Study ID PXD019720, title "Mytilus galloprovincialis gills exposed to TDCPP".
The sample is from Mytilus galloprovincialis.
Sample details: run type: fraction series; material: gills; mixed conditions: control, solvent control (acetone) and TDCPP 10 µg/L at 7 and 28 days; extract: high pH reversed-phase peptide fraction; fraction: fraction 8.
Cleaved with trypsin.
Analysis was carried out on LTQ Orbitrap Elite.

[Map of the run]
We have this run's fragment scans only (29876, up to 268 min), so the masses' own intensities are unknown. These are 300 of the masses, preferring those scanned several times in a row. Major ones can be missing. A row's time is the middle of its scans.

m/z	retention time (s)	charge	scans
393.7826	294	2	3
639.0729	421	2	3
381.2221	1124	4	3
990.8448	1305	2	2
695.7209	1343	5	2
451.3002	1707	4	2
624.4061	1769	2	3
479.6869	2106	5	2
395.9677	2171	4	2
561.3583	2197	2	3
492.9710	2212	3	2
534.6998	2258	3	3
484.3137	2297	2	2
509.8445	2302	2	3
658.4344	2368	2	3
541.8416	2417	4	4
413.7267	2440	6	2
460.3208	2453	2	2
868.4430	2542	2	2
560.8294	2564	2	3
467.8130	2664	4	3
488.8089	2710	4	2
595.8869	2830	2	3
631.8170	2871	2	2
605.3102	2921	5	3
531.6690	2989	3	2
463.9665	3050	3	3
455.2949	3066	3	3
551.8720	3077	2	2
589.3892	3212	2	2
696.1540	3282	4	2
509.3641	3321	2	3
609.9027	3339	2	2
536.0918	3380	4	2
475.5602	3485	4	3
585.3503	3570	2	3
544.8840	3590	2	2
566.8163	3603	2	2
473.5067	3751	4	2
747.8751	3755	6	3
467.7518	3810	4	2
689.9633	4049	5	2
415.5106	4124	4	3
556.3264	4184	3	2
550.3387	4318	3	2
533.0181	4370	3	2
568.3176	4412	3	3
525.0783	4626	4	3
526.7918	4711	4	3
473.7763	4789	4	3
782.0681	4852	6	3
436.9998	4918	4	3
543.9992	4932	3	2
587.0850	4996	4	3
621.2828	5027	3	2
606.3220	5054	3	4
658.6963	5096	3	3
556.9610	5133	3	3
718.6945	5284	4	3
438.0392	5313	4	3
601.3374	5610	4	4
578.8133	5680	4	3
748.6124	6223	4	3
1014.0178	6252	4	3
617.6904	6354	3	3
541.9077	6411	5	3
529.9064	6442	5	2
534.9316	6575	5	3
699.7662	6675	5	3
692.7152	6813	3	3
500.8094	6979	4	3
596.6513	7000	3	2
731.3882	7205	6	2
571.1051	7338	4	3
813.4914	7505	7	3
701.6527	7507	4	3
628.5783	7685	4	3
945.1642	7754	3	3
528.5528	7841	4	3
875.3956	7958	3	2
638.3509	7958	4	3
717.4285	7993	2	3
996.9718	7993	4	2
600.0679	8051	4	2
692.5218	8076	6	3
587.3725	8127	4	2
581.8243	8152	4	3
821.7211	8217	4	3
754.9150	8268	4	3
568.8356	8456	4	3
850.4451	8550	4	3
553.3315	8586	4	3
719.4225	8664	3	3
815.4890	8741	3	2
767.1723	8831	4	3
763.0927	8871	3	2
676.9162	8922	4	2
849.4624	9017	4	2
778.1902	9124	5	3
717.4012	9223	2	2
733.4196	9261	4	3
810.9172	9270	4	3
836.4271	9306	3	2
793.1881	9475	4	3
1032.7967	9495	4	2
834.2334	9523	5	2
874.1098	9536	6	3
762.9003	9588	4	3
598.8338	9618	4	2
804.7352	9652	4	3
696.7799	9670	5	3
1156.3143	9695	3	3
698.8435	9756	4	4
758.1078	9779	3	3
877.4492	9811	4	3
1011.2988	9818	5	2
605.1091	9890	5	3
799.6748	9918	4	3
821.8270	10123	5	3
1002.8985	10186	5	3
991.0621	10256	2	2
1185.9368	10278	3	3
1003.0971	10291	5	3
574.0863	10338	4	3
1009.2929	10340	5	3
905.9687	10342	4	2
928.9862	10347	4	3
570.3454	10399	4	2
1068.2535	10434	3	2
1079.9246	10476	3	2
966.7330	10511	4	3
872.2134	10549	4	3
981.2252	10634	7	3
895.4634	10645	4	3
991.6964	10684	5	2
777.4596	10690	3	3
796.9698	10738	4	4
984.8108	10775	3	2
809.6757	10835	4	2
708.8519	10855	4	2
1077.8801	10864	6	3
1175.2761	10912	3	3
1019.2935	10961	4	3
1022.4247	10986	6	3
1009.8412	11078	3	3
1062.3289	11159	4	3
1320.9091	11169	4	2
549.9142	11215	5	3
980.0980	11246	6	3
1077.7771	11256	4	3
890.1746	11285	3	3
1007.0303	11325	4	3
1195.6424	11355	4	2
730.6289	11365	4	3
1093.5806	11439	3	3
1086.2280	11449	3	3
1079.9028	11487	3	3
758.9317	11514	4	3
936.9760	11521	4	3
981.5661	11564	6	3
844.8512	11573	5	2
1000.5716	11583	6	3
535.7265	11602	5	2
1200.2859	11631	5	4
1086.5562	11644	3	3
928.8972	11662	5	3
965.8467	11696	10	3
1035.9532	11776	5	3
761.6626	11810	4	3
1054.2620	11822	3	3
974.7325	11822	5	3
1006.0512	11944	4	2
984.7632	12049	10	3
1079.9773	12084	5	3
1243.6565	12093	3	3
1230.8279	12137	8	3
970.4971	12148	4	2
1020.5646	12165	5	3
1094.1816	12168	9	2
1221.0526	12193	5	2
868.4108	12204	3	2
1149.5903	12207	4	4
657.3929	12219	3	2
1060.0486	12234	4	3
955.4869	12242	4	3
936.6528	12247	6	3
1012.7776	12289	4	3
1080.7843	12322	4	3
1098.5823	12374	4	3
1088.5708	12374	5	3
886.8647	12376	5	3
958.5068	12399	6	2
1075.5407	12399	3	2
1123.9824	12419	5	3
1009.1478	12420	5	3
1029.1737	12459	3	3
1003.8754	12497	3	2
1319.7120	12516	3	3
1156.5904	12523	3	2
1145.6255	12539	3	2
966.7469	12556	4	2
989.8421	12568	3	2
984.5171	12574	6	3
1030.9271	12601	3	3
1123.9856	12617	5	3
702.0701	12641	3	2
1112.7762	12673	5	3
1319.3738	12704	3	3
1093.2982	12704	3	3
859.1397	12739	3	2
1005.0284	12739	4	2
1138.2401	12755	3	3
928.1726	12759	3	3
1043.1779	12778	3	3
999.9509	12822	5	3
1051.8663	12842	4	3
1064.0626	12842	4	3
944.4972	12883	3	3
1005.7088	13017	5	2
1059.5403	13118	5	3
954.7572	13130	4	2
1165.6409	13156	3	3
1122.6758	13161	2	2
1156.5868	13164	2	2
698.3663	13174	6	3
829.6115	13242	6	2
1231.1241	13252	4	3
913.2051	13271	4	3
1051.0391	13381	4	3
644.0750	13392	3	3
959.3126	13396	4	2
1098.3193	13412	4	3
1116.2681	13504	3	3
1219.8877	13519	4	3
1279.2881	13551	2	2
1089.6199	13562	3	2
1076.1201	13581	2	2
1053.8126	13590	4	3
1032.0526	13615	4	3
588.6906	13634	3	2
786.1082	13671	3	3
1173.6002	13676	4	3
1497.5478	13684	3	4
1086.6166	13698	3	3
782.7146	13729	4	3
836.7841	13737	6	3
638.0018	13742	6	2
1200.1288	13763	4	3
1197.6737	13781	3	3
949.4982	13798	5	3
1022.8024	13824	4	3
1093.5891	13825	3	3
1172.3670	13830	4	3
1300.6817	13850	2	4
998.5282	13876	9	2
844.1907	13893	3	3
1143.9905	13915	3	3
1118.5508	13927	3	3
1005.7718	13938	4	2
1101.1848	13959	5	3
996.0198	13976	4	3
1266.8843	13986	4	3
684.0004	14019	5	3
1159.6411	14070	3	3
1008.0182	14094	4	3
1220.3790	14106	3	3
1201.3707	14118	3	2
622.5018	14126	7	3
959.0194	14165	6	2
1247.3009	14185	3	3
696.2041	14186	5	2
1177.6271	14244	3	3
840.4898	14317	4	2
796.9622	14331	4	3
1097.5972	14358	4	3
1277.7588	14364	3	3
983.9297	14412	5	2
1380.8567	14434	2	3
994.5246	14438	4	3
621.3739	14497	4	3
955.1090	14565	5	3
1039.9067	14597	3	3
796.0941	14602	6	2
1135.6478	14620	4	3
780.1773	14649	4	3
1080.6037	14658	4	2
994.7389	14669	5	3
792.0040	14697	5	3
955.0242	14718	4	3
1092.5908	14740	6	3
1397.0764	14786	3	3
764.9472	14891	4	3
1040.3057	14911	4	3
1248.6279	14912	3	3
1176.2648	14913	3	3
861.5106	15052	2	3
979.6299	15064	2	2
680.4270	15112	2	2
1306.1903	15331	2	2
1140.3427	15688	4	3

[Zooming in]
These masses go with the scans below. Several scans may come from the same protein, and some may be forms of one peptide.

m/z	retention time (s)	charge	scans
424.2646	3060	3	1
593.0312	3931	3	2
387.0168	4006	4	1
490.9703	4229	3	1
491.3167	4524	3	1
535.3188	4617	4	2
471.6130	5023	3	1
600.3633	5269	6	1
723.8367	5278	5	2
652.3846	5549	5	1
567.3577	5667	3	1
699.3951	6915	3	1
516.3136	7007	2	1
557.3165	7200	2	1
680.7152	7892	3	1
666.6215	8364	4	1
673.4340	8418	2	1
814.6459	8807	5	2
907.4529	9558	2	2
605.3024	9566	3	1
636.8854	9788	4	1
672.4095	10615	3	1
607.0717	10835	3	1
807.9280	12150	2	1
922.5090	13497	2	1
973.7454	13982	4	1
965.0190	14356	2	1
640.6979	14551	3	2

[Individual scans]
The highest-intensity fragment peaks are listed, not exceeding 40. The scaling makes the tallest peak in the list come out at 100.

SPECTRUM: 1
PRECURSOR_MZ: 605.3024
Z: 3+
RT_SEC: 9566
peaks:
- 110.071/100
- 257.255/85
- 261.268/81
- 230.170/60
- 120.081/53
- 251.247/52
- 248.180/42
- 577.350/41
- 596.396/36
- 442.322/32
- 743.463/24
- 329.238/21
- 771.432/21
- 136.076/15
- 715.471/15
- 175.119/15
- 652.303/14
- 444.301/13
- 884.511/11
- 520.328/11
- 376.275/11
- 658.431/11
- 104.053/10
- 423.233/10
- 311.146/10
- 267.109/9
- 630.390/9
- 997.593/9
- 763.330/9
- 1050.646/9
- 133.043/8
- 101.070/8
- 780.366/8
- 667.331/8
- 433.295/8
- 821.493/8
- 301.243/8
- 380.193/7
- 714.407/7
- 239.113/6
Peaks accounted for: y1 +R 175.119, y3 +FT 423.233, y6 +GGD 652.303, y7 +Q 780.366, b1 +[+229.1629]-V 329.238, b2 +I 442.322, b4 +PG 596.396, b5 +F 743.463, y7-NH3 763.330, a1 301.243, a5 715.471, Imm-Q 101.070, Imm-M 104.053, Imm-F 120.081, Imm-C(cam) 133.043, cleaved tag 230.170
Proposed peptides:
#1 [+229.1629]-VIPGFMC[+57.0215]QGGDFTR	very strong
Source protein: Peptidyl-prolyl cis-trans isomerase (MGAL_10B026660, A0A8B6BIH5)

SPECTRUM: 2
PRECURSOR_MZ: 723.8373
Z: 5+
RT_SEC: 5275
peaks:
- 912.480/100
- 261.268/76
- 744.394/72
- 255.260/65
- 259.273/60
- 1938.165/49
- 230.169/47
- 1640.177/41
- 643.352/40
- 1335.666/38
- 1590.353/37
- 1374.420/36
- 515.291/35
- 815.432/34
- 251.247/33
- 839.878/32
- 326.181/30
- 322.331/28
Peaks accounted for: y5 515.291, y6 +Q 643.352, y7 +T 744.394, y8 +A 815.432, y9 +P 912.480, y3-NH3 326.181, cleaved tag 230.169
Proposed peptides:
#1 [+229.1629]-K[+229.1629]SNILDK[+229.1629]PIHK[+229.1629]PTAAATPATQATPAR	weak
Source protein: Coronin-1B/1C/6 (MGAL_10B050757, A0A8B6EMU2), if the peptide is right

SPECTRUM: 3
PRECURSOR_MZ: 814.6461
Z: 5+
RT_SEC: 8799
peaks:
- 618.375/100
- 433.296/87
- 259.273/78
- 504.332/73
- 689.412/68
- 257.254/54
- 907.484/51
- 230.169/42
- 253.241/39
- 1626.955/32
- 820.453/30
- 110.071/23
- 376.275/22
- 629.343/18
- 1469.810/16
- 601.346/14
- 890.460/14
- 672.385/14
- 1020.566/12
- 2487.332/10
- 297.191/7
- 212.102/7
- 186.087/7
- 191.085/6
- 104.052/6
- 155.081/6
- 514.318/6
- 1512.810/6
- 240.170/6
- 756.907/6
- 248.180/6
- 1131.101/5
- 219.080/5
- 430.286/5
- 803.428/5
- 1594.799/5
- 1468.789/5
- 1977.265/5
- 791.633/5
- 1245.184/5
Peaks accounted for: y1 +K[+229.1629] 376.275, y2 +G 433.296, y3 +A 504.332, y4 +N 618.375, y5 +A 689.412, y6 +M 820.453, y7 +S 907.484, y8 +L 1020.566, b2 +[+229.1629]-SI 430.286, b9 1512.810, b9^2 756.907, b15 2487.332, y4-NH3 601.346, y5-NH3 672.385, y6-NH3 803.428, y7-NH3 890.460, int. GP 155.081, int. AN 186.087, int. SM-CO 191.085, int. GPG 212.102, int. SM 219.080, Imm-M 104.052, Imm-H 110.071, cleaved tag 230.169
Proposed peptides:
#1 [+229.1629]-SIYGNK[+229.1629]FEDENFK[+229.1629]LNHTGPGILSMANAGK[+229.1629]	strong
Source protein: Peptidyl-prolyl cis-trans isomerase (MGAL_10B026660, A0A8B6BIH5)

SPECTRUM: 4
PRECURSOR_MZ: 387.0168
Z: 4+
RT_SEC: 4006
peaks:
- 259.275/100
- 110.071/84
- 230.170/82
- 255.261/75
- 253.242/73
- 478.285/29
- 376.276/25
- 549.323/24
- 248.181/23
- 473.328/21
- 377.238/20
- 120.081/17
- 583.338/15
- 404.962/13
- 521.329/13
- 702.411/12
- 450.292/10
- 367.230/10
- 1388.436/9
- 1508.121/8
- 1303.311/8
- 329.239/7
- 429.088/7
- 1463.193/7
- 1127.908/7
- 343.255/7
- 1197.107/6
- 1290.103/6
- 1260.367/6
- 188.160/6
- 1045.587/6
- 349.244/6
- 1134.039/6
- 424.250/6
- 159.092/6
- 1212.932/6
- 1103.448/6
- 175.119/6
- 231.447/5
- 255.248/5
Peaks accounted for: nothing assigned
Proposed peptides: unidentified

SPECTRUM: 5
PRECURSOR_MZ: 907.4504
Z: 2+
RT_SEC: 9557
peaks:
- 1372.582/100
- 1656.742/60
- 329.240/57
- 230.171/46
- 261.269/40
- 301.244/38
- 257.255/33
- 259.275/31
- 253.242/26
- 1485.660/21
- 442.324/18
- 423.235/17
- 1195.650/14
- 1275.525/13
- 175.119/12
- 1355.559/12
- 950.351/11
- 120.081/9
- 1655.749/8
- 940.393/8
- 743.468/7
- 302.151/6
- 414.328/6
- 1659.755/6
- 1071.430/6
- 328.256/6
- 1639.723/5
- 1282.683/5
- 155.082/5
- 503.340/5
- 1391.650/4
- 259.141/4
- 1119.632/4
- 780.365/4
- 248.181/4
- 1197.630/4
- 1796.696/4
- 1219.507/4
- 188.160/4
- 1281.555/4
Same neutral mass as scan 1, at another charge and at about the same time. The peaks in common include that scan's b1, b2, b5, y1, y3 and y7.
Peaks accounted for: y1 +R 175.119, y3 +FT 423.235, y7 780.365, y8 +C[+57.0215] 940.393, y9 +M 1071.430, y11 +GF 1275.525, y12 +P 1372.582, y13 +I 1485.660, b1 +[+229.1629]-V 329.240, b2 +I 442.324, b5 +PGF 743.468, b11 1391.650, y2-NH3 259.141, y12-NH3 1355.559, a1 301.244, a2 414.328, int. PG 155.082, int. PGF 302.151, Imm-F 120.081, cleaved tag 230.171
Proposed peptides:
#1 [+229.1629]-VIPGFMC[+57.0215]QGGDFTR	very strong
Source protein: Peptidyl-prolyl cis-trans isomerase (MGAL_10B026660, A0A8B6BIH5)

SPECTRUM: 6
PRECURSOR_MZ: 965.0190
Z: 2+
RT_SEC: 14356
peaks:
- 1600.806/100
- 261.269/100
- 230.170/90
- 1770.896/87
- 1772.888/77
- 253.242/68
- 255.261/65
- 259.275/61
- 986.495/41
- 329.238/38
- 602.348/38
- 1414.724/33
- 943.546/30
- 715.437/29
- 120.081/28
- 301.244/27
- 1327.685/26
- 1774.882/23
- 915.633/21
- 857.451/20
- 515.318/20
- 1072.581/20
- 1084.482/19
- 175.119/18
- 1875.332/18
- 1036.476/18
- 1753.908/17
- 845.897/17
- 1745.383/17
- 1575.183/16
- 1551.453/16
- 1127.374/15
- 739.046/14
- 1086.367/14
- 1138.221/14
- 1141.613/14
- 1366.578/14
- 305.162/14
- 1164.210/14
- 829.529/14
Peaks accounted for: y1 +R 175.119, y7 857.451, y8 +E 986.495, y11 +ILD 1327.685, y12 +S 1414.724, y13 +W 1600.806, b1 +[+229.1629]-V 329.238, b2 +W 515.318, b3 +S 602.348, b4 +I 715.437, b6 +LD 943.546, b7 +E 1072.581, y2-NH3 305.162, y9-NH3 1084.482, b8-H2O 1141.613, a1 301.244, Imm-F 120.081, cleaved tag 230.170
Proposed peptides:
#1 [+229.1629]-VWSILDESTLSFFR	very strong
Source protein: PH domain-containing protein (MGAL_10B059116, A0A8B6G8F8)

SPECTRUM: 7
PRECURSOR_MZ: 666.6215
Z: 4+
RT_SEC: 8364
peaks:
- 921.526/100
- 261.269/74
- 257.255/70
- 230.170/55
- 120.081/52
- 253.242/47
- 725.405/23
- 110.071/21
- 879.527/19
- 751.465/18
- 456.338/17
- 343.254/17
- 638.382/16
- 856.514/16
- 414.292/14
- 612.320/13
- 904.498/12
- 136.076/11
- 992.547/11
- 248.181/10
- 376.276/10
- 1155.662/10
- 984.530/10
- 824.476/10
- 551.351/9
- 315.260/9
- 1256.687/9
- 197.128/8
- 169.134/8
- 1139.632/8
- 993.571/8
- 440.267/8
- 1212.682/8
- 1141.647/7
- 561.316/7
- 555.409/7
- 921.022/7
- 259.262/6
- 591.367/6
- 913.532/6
Peaks accounted for: y5 612.320, y6 +I 725.405, y7 +V 824.476, y8 +P 921.526, y10 +FA 1139.632, b2 +[+229.1629]-AL 414.292, b3 +H 551.351, b4 +S 638.382, b5 +I 751.465, b6 +Q 879.527, b6^2 440.267, b8 +LY 1155.662, y8-NH3 904.498, y10-H2O^2 561.316, int. PV-CO 169.134, int. PV 197.128, Imm-H 110.071, Imm-F 120.081, Imm-Y 136.076, cleaved tag 230.170
Proposed peptides:
#1 [+229.1629]-ALHSIQLYGPTNFAPVINHVSR	very strong
Source protein: C2 domain-containing protein (MGAL_10B045130, A0A8B6EBS6)

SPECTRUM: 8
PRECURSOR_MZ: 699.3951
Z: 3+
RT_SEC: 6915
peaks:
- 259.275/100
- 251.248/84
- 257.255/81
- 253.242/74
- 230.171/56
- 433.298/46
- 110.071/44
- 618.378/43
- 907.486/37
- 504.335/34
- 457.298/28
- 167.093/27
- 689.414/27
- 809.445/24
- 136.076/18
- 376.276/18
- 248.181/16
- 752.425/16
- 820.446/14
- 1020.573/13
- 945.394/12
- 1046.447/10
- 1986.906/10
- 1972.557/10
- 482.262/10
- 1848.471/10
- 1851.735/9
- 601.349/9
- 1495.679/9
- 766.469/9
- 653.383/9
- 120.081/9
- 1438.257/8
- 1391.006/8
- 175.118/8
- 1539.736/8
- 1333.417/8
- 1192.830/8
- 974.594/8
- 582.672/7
Compared with scan 3, the neutral mass is about 1973.03 Da lighter. The peaks in common include that scan's y1, y2, y3, y4, y5, y7 and y8.
Peaks accounted for: y1 +K[+229.1629] 376.276, y2 +G 433.298, y3 +A 504.335, y4 +N 618.378, y5 +A 689.414, y7 +SM 907.486, y8 +L 1020.573, b2 +[+229.1629]-LN 457.298, b4 +H[+57.0215]T 752.425, b5 +G 809.445, b7^2 +PG 482.262, y4-NH3 601.349, Imm-H 110.071, cleaved tag 230.171
Proposed peptides:
#1 [+229.1629]-LNH[+57.0215]TGPGILSMANAGK[+229.1629]	moderate
Source protein: Peptidyl-prolyl cis-trans isomerase (MGAL_10B026660, A0A8B6BIH5), if the peptide is right

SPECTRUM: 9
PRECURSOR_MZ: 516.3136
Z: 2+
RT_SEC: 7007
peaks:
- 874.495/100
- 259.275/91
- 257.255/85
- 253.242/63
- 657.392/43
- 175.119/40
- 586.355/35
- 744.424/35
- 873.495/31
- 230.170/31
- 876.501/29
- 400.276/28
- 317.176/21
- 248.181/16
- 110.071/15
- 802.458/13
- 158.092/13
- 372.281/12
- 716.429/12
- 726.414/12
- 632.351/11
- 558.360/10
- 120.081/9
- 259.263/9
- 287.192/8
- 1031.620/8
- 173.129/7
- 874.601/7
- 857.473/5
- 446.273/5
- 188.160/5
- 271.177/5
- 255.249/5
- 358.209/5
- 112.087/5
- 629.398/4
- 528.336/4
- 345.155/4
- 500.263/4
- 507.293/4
Peaks accounted for: y1 +R 175.119, y4 +ASI 446.273, y5 +W 632.351, b1 +[+229.1629]-G 287.192, b2 +L 400.276, b3 +W 586.355, b4 +A 657.392, b5 +S 744.424, y1-NH3 158.092, y2-NH3 271.177, y3-NH3 358.209, b5-H2O 726.414, a2 372.281, a3 558.360, a4 629.398, a5 716.429, prec 1031.620, int. WAS 345.155, Imm-R-NH3 112.087, cleaved tag 230.170
Proposed peptides:
#1 [+229.1629]-GLWASIR	very strong
Source protein: Calnexin (MGAL_10B072032, A0A8B6F1Q0)

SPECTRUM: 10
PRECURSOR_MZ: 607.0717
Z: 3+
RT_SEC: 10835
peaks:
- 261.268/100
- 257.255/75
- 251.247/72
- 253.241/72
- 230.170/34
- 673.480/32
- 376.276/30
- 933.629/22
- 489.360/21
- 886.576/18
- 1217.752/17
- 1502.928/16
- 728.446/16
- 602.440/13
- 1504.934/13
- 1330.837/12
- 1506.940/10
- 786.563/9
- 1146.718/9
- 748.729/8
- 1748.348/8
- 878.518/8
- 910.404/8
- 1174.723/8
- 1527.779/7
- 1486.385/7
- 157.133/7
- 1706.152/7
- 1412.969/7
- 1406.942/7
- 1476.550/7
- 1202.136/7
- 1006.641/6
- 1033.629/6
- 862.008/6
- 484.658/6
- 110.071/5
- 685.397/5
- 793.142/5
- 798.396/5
Peaks accounted for: y1 +K[+229.1629] 376.276, y2 +L 489.360, y3 +L 602.440, y4 +A 673.480, y5 +I 786.563, y6 +F 933.629, b4 886.576, b5 +F 1033.629, b6 +I 1146.718, b7 +A 1217.752, b8 +L 1330.837, cleaved tag 230.170
Proposed peptides:
#1 [+229.1629]-LK[+229.1629]ADFIALLK[+229.1629]	very strong
Source protein: Transcription elongation regulator 1 (MGAL_10B061028, A0A8B6FQY8)

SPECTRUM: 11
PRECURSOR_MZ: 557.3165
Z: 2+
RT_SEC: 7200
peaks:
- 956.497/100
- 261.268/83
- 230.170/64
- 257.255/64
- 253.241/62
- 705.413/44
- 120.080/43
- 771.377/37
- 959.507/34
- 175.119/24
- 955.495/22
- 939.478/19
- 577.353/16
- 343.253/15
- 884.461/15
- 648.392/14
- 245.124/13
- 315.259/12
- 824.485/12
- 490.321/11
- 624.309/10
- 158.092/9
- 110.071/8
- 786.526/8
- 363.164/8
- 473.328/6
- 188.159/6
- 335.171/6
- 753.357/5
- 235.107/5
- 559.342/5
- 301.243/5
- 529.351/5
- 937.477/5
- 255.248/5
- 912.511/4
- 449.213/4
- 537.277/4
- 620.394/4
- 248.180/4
Peaks accounted for: y1 +R 175.119, y5 537.277, y6 +S 624.309, y7 +F 771.377, b1 +[+229.1629]-I 343.253, b2 +F 490.321, b3 +S 577.353, b4 +A 648.392, b5 +G 705.413, y1-NH3 158.092, y2-NH3 245.124, y4-NH3 449.213, b3-H2O 559.342, a1 315.259, a4 620.394, int. FSAG 363.164, Imm-F 120.080, cleaved tag 230.170
Proposed peptides:
#1 [+229.1629]-IFSAGFSR	very strong
Source protein: Coronin-1B/1C/6 (MGAL_10B050757, A0A8B6EMU2)

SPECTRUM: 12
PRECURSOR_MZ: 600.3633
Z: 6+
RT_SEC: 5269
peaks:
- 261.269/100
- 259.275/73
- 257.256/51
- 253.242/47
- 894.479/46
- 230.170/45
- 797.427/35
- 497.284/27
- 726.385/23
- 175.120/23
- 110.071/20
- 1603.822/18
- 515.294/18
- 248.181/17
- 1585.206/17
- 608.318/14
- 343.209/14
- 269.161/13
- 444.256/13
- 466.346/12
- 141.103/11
Peaks accounted for: y1 +R 175.120, y3 +PA 343.209, y4 +T 444.256, y5 +A 515.294, y7 +T[-18.0106]Q 726.385, y8 +A 797.427, y9 +P 894.479, y5-H2O 497.284, Imm-H 110.071, cleaved tag 230.170
Proposed peptides:
#1 [+229.1629]-K[+229.1629]SNILDK[+229.1629]PIHK[+229.1629]PTAAATPAT[-18.0106]QATPAR	very weak
Source protein: Coronin-1B/1C/6 (MGAL_10B050757, A0A8B6EMU2), if the peptide is right

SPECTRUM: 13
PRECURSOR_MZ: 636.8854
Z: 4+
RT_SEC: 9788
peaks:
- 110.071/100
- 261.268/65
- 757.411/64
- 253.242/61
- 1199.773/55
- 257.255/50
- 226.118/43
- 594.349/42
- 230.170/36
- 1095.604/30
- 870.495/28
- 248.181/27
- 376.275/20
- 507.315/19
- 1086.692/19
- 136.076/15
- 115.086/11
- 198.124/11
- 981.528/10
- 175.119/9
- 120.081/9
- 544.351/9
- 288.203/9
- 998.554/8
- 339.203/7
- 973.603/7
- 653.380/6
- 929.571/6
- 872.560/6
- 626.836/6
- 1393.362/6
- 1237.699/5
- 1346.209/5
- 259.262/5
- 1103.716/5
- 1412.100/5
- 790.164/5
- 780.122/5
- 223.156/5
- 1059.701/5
Peaks accounted for: y1 +K[+229.1629] 376.275, y2 +M 507.315, y3 +S 594.349, y4 +Y 757.411, y5 +L 870.495, y6 +Q 998.554, y7 +P 1095.604, b4 872.560, b5 +T 973.603, b6 +L 1086.692, b7 +L 1199.773, y6-NH3 981.528, int. PQ-CO 198.124, int. PQ 226.118, int. IPQ 339.203, Imm-H 110.071, Imm-Y 136.076, cleaved tag 230.170
Proposed peptides:
#1 [+229.1629]-GDK[+229.1629]LTLLHIPQLYSMK[+229.1629]	very strong
Source protein: UspA domain-containing protein (MGAL_10B076324, A0A8B6H6V5)

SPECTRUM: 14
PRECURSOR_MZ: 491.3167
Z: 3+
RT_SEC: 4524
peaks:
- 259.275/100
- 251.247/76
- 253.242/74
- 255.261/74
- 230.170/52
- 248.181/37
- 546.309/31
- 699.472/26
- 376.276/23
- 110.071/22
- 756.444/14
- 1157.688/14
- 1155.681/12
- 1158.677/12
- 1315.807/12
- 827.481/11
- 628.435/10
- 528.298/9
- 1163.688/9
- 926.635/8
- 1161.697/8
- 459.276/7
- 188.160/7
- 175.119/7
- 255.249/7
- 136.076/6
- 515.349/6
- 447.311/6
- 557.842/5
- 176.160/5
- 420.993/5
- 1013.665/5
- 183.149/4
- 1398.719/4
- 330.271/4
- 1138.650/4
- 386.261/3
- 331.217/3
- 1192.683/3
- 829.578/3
Peaks accounted for: y1 +K[+229.1629] 376.276, y5 829.578, y6 +P 926.635, y7 +S 1013.665, b1 +[+229.1629]-T 331.217, b2 +Q 459.276, b3 +S 546.309, b5 +PI 756.444, b6 +A 827.481, y2-NH3 515.349, y3-NH3 628.435, y4-NH3 699.472, b3-H2O 528.298, cleaved tag 230.170
Proposed peptides:
#1 [+229.1629]-TQSPIALRK[+229.1629]	very strong
Source protein: Rootletin (MGAL_10B045041, A0A8B6DSH5)

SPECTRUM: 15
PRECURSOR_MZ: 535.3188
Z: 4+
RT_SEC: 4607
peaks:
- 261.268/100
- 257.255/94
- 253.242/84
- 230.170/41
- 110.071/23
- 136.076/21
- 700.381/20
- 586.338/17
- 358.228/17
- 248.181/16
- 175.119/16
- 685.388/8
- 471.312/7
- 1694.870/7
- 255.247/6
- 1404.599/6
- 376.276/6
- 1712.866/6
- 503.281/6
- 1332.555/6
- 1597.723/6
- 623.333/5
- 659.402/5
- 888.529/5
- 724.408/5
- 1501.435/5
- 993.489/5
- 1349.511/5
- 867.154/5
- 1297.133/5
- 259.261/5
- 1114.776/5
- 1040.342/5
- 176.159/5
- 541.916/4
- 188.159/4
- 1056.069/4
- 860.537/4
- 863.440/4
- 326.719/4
Peaks accounted for: y1 +R 175.119, b1 +[+229.1629]-Q 358.228, b2 +L 471.312, b3 +D 586.338, b4 +N 700.381, b5 +Y 863.440, y4-NH3 659.402, Imm-Y 136.076, cleaved tag 230.170
Proposed peptides:
#1 [+229.1629]-QLDNYEIK[+229.1629]SGK[+229.1629]R	strong
Source protein: Heterogeneous nuclear ribonucleoprotein R (MGAL_10B033442, A0A8B6EPK5)

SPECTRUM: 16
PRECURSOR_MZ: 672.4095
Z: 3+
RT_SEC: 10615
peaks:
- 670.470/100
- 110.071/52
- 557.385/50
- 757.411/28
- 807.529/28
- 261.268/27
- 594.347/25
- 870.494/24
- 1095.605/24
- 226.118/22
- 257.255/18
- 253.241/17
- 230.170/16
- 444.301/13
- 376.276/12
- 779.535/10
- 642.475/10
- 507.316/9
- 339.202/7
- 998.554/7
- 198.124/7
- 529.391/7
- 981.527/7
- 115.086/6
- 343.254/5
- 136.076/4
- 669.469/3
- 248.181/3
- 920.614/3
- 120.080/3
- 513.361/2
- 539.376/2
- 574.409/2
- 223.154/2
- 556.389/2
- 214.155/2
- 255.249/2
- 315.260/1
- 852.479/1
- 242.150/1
Relative to scan 13, the neutral mass is about 529.31 Da lighter. Recurring here: scan 13's y1, y2, y3, y4, y5, y6 and y7. Moved by the same mass: scan 13's b4 to 343.254 (b1 here), b5 to 444.301 (b2 here), b6 to 557.385 (b3 here), b7 to 670.470 (b4 here).
Peaks accounted for: y1 +K[+229.1629] 376.276, y2 +M 507.316, y3 +S 594.347, y4 +Y 757.411, y5 +L 870.494, y6 +Q 998.554, y7 +P 1095.605, b1 +[+229.1629]-L 343.254, b2 +T 444.301, b3 +L 557.385, b4 +L 670.470, b5 +H 807.529, b6 +I 920.614, y5-H2O 852.479, y6-NH3 981.527, b3-H2O 539.376, a1 315.260, a3 529.391, a4 642.475, a5 779.535, int. PQ-CO 198.124, int. QL-CO 214.155, int. PQ 226.118, int. QL 242.150, int. IPQ 339.202, Imm-H 110.071, Imm-Y 136.076, cleaved tag 230.170
Proposed peptides:
#1 [+229.1629]-LTLLHIPQLYSMK[+229.1629]	very strong
Source protein: UspA domain-containing protein (MGAL_10B076324, A0A8B6H6V5)

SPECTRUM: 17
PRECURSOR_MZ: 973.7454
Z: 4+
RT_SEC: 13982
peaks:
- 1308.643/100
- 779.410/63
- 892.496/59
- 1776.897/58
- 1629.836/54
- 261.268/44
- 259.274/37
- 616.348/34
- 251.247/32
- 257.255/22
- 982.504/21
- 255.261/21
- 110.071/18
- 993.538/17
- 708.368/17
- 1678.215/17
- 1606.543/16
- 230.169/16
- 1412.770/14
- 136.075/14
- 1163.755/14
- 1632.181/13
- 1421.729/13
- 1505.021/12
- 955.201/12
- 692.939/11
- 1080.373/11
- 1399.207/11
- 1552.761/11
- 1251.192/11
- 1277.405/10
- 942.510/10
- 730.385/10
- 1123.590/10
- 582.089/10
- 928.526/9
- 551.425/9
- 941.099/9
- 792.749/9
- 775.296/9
Peaks accounted for: y6 982.504, y12 1629.836, y13 +F 1776.897, b4 616.348, b5 +Y 779.410, b6 +I 892.496, b7 +T 993.538, b10 +EAD 1308.643, b11 +L 1421.729, b12 +M 1552.761, Imm-H 110.071, Imm-Y 136.075, cleaved tag 230.169
Proposed peptides:
#1 [+229.1629]-GLSEYITEADLMQAVQHFGTVNYIMMMGK[+229.1629]R	strong
Source protein: Heterogeneous nuclear ribonucleoprotein L (MGAL_10B087621, A0A8B6DVD9)

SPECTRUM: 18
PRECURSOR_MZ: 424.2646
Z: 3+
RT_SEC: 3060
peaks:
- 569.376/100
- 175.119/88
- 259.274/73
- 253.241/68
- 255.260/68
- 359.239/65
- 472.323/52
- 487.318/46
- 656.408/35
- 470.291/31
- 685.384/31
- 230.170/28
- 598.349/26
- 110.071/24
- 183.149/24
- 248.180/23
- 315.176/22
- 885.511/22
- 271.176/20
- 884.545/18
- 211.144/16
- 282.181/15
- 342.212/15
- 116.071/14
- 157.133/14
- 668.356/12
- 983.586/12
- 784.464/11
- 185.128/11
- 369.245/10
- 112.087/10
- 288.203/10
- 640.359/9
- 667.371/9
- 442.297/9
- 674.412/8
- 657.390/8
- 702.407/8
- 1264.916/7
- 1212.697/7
Peaks accounted for: y1 +R 175.119, y2 +L 288.203, y3 +A 359.239, y4 +I 472.323, y5 +P 569.376, y6 +S 656.408, y7 +Q 784.464, y8 +T 885.511, b2 +[+229.1629]-RT 487.318, b4 +QS 702.407, b7 +PIA 983.586, y2-NH3 271.176, y3-NH3 342.212, b2-NH3 470.291, b3-NH3 598.349, b4-NH3 685.384, a4 674.412, int. IA-CO 157.133, int. PI-CO 183.149, int. IA 185.128, int. PI 211.144, int. PIA 282.181, Imm-R-NH3 112.087, cleaved tag 230.170
Proposed peptides:
#1 [+229.1629]-RTQSPIALR	very strong
Source protein: Rootletin (MGAL_10B045041, A0A8B6DSH5)

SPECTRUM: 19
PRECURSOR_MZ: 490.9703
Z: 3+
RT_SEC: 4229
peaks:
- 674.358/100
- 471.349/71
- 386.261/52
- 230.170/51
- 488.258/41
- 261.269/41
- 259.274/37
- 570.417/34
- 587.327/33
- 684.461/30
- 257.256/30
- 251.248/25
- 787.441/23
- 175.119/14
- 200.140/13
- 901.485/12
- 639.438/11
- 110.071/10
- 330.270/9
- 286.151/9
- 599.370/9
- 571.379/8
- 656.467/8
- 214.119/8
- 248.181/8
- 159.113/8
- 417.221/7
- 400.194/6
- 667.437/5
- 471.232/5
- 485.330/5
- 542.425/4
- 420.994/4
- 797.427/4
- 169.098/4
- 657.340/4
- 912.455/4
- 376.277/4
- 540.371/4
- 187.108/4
Peaks accounted for: y1 +R 175.119, y3 +NQ 417.221, y4 +A 488.258, y5 +V 587.327, y6 +S 674.358, y7 +I 787.441, y8 +N 901.485, b2 +LK[+229.1629] 471.349, b3 +V 570.417, b4 +N 684.461, y2-NH3 286.151, y3-NH3 400.194, y4-NH3 471.232, b4-NH3 667.437, a3 542.425, a4 656.467, int. SV-CO 159.113, int. SV-H2O 169.098, int. SV 187.108, int. VN 214.119, int. K[+229.1629]VN 571.379, cleaved tag 230.170
Proposed peptides:
#1 LK[+229.1629]VNISVANQR	very strong
Source protein: Heterogeneous nuclear ribonucleoprotein R (MGAL_10B033442, A0A8B6EPK5)

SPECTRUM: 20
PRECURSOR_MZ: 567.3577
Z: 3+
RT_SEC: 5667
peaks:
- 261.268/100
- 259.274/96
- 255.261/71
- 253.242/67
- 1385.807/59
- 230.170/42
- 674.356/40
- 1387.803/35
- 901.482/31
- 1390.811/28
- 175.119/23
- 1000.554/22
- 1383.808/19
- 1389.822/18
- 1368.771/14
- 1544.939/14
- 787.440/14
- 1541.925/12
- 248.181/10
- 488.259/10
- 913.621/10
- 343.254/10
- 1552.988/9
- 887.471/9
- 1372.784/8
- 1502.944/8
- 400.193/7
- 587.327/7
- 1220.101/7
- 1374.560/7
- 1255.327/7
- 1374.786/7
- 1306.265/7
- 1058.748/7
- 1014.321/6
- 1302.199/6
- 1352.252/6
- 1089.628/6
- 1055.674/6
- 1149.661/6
Compared with scan 19, the neutral mass is about 229.16 Da heavier. The peaks in common include that scan's y1, y4, y5, y6, y7 and y8. Shifted by that mass: scan 19's b4 to 913.621.
Peaks accounted for: y1 +R 175.119, y4 +ANQ 488.259, y5 +V 587.327, y6 +S 674.356, y7 +I 787.440, y8 +N 901.482, y9 +V 1000.554, b1 +[+229.1629]-L 343.254, b4 +K[+229.1629]VN 913.621, y3-NH3 400.193, cleaved tag 230.170
Proposed peptides:
#1 [+229.1629]-LK[+229.1629]VNISVANQR	very strong
Source protein: Heterogeneous nuclear ribonucleoprotein R (MGAL_10B033442, A0A8B6EPK5)

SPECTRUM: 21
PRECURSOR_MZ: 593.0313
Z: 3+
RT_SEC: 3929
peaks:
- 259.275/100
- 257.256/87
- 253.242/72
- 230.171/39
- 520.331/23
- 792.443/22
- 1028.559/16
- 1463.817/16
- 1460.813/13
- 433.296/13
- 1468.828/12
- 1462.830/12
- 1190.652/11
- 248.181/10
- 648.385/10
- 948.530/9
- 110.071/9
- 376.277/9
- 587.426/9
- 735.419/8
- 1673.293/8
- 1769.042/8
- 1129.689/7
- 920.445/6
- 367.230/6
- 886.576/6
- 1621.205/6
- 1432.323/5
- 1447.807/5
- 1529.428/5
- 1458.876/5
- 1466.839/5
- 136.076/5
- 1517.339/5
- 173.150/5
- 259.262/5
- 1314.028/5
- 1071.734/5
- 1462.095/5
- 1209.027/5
Peaks accounted for: y1 +K[+229.1629] 376.277, y2 +G 433.296, y3 +S 520.331, y4 +Q 648.385, y5 +S 735.419, y6 +G 792.443, y8 +GV 948.530, y10 +IE 1190.652, b1 +[+229.1629]-K[+229.1629] 587.426, b4 +IEG 886.576, b7 +VGS 1129.689, cleaved tag 230.171
Proposed peptides:
#1 [+229.1629]-K[+229.1629]IEGVGSQSGK[+229.1629]	very strong
Source protein: Peptidyl-prolyl cis-trans isomerase (MGAL_10B026660, A0A8B6BIH5)

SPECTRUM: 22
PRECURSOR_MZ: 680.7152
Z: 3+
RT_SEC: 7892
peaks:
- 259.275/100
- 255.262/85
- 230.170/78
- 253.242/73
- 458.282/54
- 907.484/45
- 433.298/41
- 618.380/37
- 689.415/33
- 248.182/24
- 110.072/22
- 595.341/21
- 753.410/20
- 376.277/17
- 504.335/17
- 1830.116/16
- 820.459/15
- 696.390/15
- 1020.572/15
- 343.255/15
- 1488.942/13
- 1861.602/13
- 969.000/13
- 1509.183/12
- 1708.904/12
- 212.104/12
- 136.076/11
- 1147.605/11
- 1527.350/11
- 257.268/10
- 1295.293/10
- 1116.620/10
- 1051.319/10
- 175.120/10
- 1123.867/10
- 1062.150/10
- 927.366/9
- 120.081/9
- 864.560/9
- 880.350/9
Relative to scan 3, the neutral mass is about 2029.07 Da lighter. Shared peaks include that scan's y1, y2, y3, y4, y5 and y6.
Peaks accounted for: y1 +K[+229.1629] 376.277, y2 +G 433.298, y3 +A 504.335, y4 +N 618.380, y5 +A 689.415, y6 +M 820.459, b1 +[+229.1629]-L 343.255, b2 +N[+0.9840] 458.282, b3 +H 595.341, b4 +T 696.390, b5 +G 753.410, b7 +PG 907.484, b8 +I 1020.572, b9-NH3 1116.620, int. GPG 212.104, Imm-H 110.072, cleaved tag 230.170
Proposed peptides:
#1 [+229.1629]-LN[+0.9840]HTGPGILSMANAGK[+229.1629]	very strong
Source protein: Peptidyl-prolyl cis-trans isomerase (MGAL_10B026660, A0A8B6BIH5)

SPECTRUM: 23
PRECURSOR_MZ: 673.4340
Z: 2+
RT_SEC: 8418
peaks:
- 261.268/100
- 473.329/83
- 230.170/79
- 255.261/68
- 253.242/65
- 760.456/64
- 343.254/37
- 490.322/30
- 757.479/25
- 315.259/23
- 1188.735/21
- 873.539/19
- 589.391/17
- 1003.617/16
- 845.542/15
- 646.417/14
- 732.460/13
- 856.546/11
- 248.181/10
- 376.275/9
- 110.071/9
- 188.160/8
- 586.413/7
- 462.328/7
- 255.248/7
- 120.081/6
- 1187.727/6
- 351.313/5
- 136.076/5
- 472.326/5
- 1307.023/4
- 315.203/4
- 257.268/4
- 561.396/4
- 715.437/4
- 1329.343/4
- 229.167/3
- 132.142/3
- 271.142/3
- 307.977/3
Peaks accounted for: y1 +K[+229.1629] 376.275, y2 +P 473.329, y3 +I 586.413, y5 +GN 757.479, y6 +V 856.546, y7 +F 1003.617, b1 +[+229.1629]-L 343.254, b2 +F 490.322, b3 +V 589.391, b4 +G 646.417, b5 +N 760.456, b6 +I 873.539, a1 315.259, a2 462.328, a3 561.396, a5 732.460, a6 845.542, int. VGN 271.142, Imm-F 120.081, cleaved tag 230.170
Proposed peptides:
#1 [+229.1629]-LFVGNIPK[+229.1629]	very strong
Source protein: Heterogeneous nuclear ribonucleoprotein R (MGAL_10B033442, A0A8B6EPK5)

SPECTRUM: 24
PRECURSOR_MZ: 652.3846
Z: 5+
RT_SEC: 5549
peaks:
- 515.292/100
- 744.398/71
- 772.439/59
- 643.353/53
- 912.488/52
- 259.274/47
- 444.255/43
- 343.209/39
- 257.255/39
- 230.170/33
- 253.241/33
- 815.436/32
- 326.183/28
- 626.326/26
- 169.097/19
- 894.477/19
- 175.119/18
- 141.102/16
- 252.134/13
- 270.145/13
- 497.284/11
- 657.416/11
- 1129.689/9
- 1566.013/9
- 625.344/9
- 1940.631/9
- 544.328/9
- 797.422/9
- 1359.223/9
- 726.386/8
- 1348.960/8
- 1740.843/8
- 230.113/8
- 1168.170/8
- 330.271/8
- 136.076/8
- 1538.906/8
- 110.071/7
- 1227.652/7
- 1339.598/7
Peaks accounted for: y1 +R 175.119, y3 +PA 343.209, y4 +T 444.255, y5 +A 515.292, y6 +Q 643.353, y7 +T 744.398, y8 +A 815.436, y9 +P 912.488, b3 +[+229.1629]-SNI 544.328, b4 +L 657.416, b5 +D 772.439, b6 +K[+229.1629] 1129.689, y3-NH3 326.183, y5-H2O 497.284, y6-H2O 625.344, y6-NH3 626.326, y7-H2O 726.386, y8-H2O 797.422, y9-H2O 894.477, int. PA-CO 141.102, int. PA 169.097, int. TQ 230.113, int. PTA-H2O 252.134, int. PTA 270.145, Imm-H 110.071, cleaved tag 230.170
Proposed peptides:
#1 [+229.1629]-SNILDK[+229.1629]PIHK[+229.1629]PTAAATPATQATPAR	very strong
Source protein: Coronin-1B/1C/6 (MGAL_10B050757, A0A8B6EMU2)

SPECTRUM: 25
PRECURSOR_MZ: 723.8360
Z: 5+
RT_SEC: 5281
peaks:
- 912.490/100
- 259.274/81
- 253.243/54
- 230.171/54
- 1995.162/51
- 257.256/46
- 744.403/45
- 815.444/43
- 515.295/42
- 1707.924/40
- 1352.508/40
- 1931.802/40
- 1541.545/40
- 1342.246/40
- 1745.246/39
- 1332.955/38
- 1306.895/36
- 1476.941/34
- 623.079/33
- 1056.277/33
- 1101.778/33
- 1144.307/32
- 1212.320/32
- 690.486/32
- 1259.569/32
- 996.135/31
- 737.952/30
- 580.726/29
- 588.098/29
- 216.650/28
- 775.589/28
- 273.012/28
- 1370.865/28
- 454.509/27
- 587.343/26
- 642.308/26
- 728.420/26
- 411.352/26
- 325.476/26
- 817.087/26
Relative to scan 24, this peptide measures about 357.26 Da heavier. The peaks in common include that scan's y5, y7, y8 and y9.
Peaks accounted for: y5 515.295, y7 +TQ 744.403, y8 +A 815.444, y9 +P 912.490, cleaved tag 230.171
Proposed peptides:
#1 [+229.1629]-K[+229.1629]SNILDK[+229.1629]PIHK[+229.1629]PTAAATPATQATPAR	weak
Source protein: Coronin-1B/1C/6 (MGAL_10B050757, A0A8B6EMU2), if the peptide is right

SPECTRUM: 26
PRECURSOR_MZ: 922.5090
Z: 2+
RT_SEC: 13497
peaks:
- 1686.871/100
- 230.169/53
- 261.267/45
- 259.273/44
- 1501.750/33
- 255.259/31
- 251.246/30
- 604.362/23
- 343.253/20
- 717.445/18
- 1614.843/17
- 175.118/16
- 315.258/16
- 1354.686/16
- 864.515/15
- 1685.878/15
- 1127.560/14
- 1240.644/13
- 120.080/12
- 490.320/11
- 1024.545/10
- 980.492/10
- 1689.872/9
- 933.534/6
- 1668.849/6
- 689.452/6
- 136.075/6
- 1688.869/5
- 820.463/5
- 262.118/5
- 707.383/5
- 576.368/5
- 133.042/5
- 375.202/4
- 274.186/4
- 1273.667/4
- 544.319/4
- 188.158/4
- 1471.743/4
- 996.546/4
Peaks accounted for: y1 +R 175.118, y2 +V 274.186, y5 +GNV 544.319, y6 +Y 707.383, y7 +L 820.463, y8 +C[+57.0215] 980.492, y9 +F 1127.560, y10 +L 1240.644, y11 +N 1354.686, y12 +F 1501.750, b1 +[+229.1629]-L 343.253, b2 +F 490.320, b3 +N 604.362, b4 +L 717.445, b5 +F 864.515, b6 +C[+57.0215] 1024.545, b10 1471.743, a1 315.258, a3 576.368, a4 689.452, a6 996.546, int. FNL 375.202, Imm-F 120.080, Imm-C(cam) 133.042, Imm-Y 136.075, cleaved tag 230.169
Proposed peptides:
#1 [+229.1629]-LFNLFC[+57.0215]LYGNVVR	very strong
Source protein: Heterogeneous nuclear ribonucleoprotein L (MGAL_10B087621, A0A8B6DVD9)

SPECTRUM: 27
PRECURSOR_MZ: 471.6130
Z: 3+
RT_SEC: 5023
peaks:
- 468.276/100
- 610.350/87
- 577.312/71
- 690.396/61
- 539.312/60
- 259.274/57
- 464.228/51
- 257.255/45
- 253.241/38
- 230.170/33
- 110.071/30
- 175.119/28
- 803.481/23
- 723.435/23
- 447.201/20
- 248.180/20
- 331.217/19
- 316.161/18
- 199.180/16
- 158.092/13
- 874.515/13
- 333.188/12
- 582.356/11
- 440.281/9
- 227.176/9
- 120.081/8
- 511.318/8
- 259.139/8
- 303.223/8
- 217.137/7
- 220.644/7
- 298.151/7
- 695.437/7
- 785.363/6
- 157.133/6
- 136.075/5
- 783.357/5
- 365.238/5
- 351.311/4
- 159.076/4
Peaks accounted for: y1 +R 175.119, y3 +GT 333.188, y4 +M 464.228, y5 +I 577.312, y6 +I 690.396, y7 +I 803.481, y8 +A 874.515, b1 +[+229.1629]-T 331.217, b2 +H 468.276, b3 +A 539.312, b4 +A 610.350, b5 +I 723.435, y1-NH3 158.092, y2-NH3 259.139, y3-NH3 316.161, y4-NH3 447.201, a1 303.223, a2 440.281, a3 511.318, a4 582.356, a5 695.437, int. GT 159.076, int. II-CO 199.180, int. II 227.176, Imm-H 110.071, cleaved tag 230.170
Proposed peptides:
#1 [+229.1629]-THAAIIIMGTR	very strong
Source protein: UspA domain-containing protein (MGAL_10B076324, A0A8B6H6V5)

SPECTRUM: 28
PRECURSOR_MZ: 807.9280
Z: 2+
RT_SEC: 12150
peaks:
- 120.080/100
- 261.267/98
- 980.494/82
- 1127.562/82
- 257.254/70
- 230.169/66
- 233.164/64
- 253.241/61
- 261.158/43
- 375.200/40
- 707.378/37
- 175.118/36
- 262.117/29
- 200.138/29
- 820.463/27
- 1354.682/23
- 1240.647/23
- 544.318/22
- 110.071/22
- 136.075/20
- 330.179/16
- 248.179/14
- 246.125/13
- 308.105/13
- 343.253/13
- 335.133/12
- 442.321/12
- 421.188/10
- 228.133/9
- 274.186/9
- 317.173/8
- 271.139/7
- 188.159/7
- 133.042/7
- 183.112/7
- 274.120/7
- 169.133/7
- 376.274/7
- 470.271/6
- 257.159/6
Relative to scan 26, this peptide measures about 229.16 Da lighter. The peaks in common include that scan's y2, y5, y6, y7, y8, y9, y10 and y11. Moved by the same mass: that scan's b2 to 261.158, b3 to 375.200.
Peaks accounted for: y1 +R 175.118, y2 +V 274.186, y5 +GNV 544.318, y6 +Y 707.378, y7 +L 820.463, y8 +C[+57.0215] 980.494, y9 +F 1127.562, y10 +L 1240.647, y11 +N 1354.682, b2 +LF 261.158, b3 +N 375.200, y2-NH3 257.159, b4-H2O 470.271, a2 233.164, int. NL-CO 200.138, int. NL 228.133, int. C[+57.0215]L-CO 246.125, int. FN 262.117, int. GNV 271.139, int. C[+57.0215]L 274.120, int. FC[+57.0215] 308.105, int. YGN 335.133, int. LFC[+57.0215] 421.188, Imm-F 120.080, Imm-C(cam) 133.042, Imm-Y 136.075
Proposed peptides:
#1 LFNLFC[+57.0215]LYGNVVR	very strong
Source protein: Heterogeneous nuclear ribonucleoprotein L (MGAL_10B087621, A0A8B6DVD9)

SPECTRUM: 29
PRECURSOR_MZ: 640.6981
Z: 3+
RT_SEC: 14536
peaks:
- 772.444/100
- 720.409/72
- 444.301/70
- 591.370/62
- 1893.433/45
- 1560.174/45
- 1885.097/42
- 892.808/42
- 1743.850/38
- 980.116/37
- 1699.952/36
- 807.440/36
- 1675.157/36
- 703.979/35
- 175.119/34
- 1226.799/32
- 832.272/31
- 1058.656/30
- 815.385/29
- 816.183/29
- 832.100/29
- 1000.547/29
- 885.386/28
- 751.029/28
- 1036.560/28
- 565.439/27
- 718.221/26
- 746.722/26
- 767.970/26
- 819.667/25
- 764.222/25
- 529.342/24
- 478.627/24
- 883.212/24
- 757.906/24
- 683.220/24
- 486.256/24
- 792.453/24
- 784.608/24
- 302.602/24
Peaks accounted for: y1 +R 175.119, y4 +QLL 529.342, y6 +GW 772.444, y8 +DI 1000.547, b2 +[+229.1629]-TI 444.301, b3 +F 591.370, b4 +E 720.409, b5 +S 807.440
Proposed peptides:
#1 [+229.1629]-TIFESLDIGWQLLR	very strong
Source protein: Vacuolar proton pump subunit B (MGAL_10B038217, A0A8B6E240)

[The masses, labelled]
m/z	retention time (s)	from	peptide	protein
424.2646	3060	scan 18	[+229.1629]-RTQSPIALR	Rootletin (A0A8B6DSH5)
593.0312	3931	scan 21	[+229.1629]-K[+229.1629]IEGVGSQSGK[+229.1629]	Peptidyl-prolyl cis-trans isomerase (A0A8B6BIH5)
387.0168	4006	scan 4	no label	-
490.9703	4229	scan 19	LK[+229.1629]VNISVANQR	Heterogeneous nuclear ribonucleoprotein R (A0A8B6EPK5)
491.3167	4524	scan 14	[+229.1629]-TQSPIALRK[+229.1629]	Rootletin (A0A8B6DSH5)
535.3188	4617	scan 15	[+229.1629]-QLDNYEIK[+229.1629]SGK[+229.1629]R	Heterogeneous nuclear ribonucleoprotein R (A0A8B6EPK5)
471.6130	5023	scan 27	[+229.1629]-THAAIIIMGTR	UspA domain-containing protein (A0A8B6H6V5)
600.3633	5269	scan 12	[+229.1629]-K[+229.1629]SNILDK[+229.1629]PIHK[+229.1629]PTAAATPAT[-18.0106]QATPAR (only a guess)	Coronin-1B/1C/6 (A0A8B6EMU2), if the peptide is right
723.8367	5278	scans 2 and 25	[+229.1629]-K[+229.1629]SNILDK[+229.1629]PIHK[+229.1629]PTAAATPATQATPAR (uncertain)	Coronin-1B/1C/6 (A0A8B6EMU2), if the peptide is right
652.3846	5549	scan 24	[+229.1629]-SNILDK[+229.1629]PIHK[+229.1629]PTAAATPATQATPAR	Coronin-1B/1C/6 (A0A8B6EMU2)
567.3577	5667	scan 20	[+229.1629]-LK[+229.1629]VNISVANQR	Heterogeneous nuclear ribonucleoprotein R (A0A8B6EPK5)
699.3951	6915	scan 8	[+229.1629]-LNH[+57.0215]TGPGILSMANAGK[+229.1629] (uncertain)	Peptidyl-prolyl cis-trans isomerase (A0A8B6BIH5), if the peptide is right
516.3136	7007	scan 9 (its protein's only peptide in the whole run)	[+229.1629]-GLWASIR	Calnexin (A0A8B6F1Q0) (rests on one peptide)
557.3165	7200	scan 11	[+229.1629]-IFSAGFSR	Coronin-1B/1C/6 (A0A8B6EMU2)
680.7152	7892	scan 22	[+229.1629]-LN[+0.9840]HTGPGILSMANAGK[+229.1629]	Peptidyl-prolyl cis-trans isomerase (A0A8B6BIH5)
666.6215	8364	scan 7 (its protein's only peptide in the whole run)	[+229.1629]-ALHSIQLYGPTNFAPVINHVSR	C2 domain-containing protein (A0A8B6EBS6) (rests on one peptide)
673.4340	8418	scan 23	[+229.1629]-LFVGNIPK[+229.1629]	Heterogeneous nuclear ribonucleoprotein R (A0A8B6EPK5)
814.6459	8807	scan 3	[+229.1629]-SIYGNK[+229.1629]FEDENFK[+229.1629]LNHTGPGILSMANAGK[+229.1629]	Peptidyl-prolyl cis-trans isomerase (A0A8B6BIH5)
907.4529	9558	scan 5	[+229.1629]-VIPGFMC[+57.0215]QGGDFTR	Peptidyl-prolyl cis-trans isomerase (A0A8B6BIH5)
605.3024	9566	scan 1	[+229.1629]-VIPGFMC[+57.0215]QGGDFTR	Peptidyl-prolyl cis-trans isomerase (A0A8B6BIH5)
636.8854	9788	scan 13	[+229.1629]-GDK[+229.1629]LTLLHIPQLYSMK[+229.1629]	UspA domain-containing protein (A0A8B6H6V5)
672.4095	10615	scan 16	[+229.1629]-LTLLHIPQLYSMK[+229.1629]	UspA domain-containing protein (A0A8B6H6V5)
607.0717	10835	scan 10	[+229.1629]-LK[+229.1629]ADFIALLK[+229.1629]	Transcription elongation regulator 1 (A0A8B6FQY8)
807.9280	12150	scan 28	LFNLFC[+57.0215]LYGNVVR	Heterogeneous nuclear ribonucleoprotein L (A0A8B6DVD9)
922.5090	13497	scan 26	[+229.1629]-LFNLFC[+57.0215]LYGNVVR	Heterogeneous nuclear ribonucleoprotein L (A0A8B6DVD9)
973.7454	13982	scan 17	[+229.1629]-GLSEYITEADLMQAVQHFGTVNYIMMMGK[+229.1629]R	Heterogeneous nuclear ribonucleoprotein L (A0A8B6DVD9)
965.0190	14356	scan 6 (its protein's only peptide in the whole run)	[+229.1629]-VWSILDESTLSFFR	PH domain-containing protein (A0A8B6G8F8) (rests on one peptide)
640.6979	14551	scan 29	[+229.1629]-TIFESLDIGWQLLR	Vacuolar proton pump subunit B (A0A8B6E240)

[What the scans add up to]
- Scans 1, 3, 5, 21 and 22: 4 peptides of Peptidyl-prolyl cis-trans isomerase (MGAL_10B026660, A0A8B6BIH5). These scans cover residues 70-83, 91-119 and 155-165 of its 178 residues. Scan 8 may belong here too.
- Scans 11 and 24: 2 peptides of Coronin-1B/1C/6 (MGAL_10B050757, A0A8B6EMU2). These scans cover residues 21-28 and 198-222 of its 303 residues. Scans 2, 12 and 25 may belong here too.
- Scans 13, 16 and 27: 3 peptides of UspA domain-containing protein (MGAL_10B076324, A0A8B6H6V5). These scans cover residues 33-48 and 104-114 of its 144 residues.
- Scans 14 and 18: 2 peptides of Rootletin (MGAL_10B045041, A0A8B6DSH5). These scans cover residues 188-197 of its 201 residues.
- Scans 15, 19, 20 and 23: 3 peptides of Heterogeneous nuclear ribonucleoprotein R (MGAL_10B033442, A0A8B6EPK5). These scans cover residues 217-247 of its 605 residues.
- Scans 17, 26 and 28: 2 peptides of Heterogeneous nuclear ribonucleoprotein L (MGAL_10B087621, A0A8B6DVD9). These scans cover residues 37-66 and 407-419 of its 628 residues.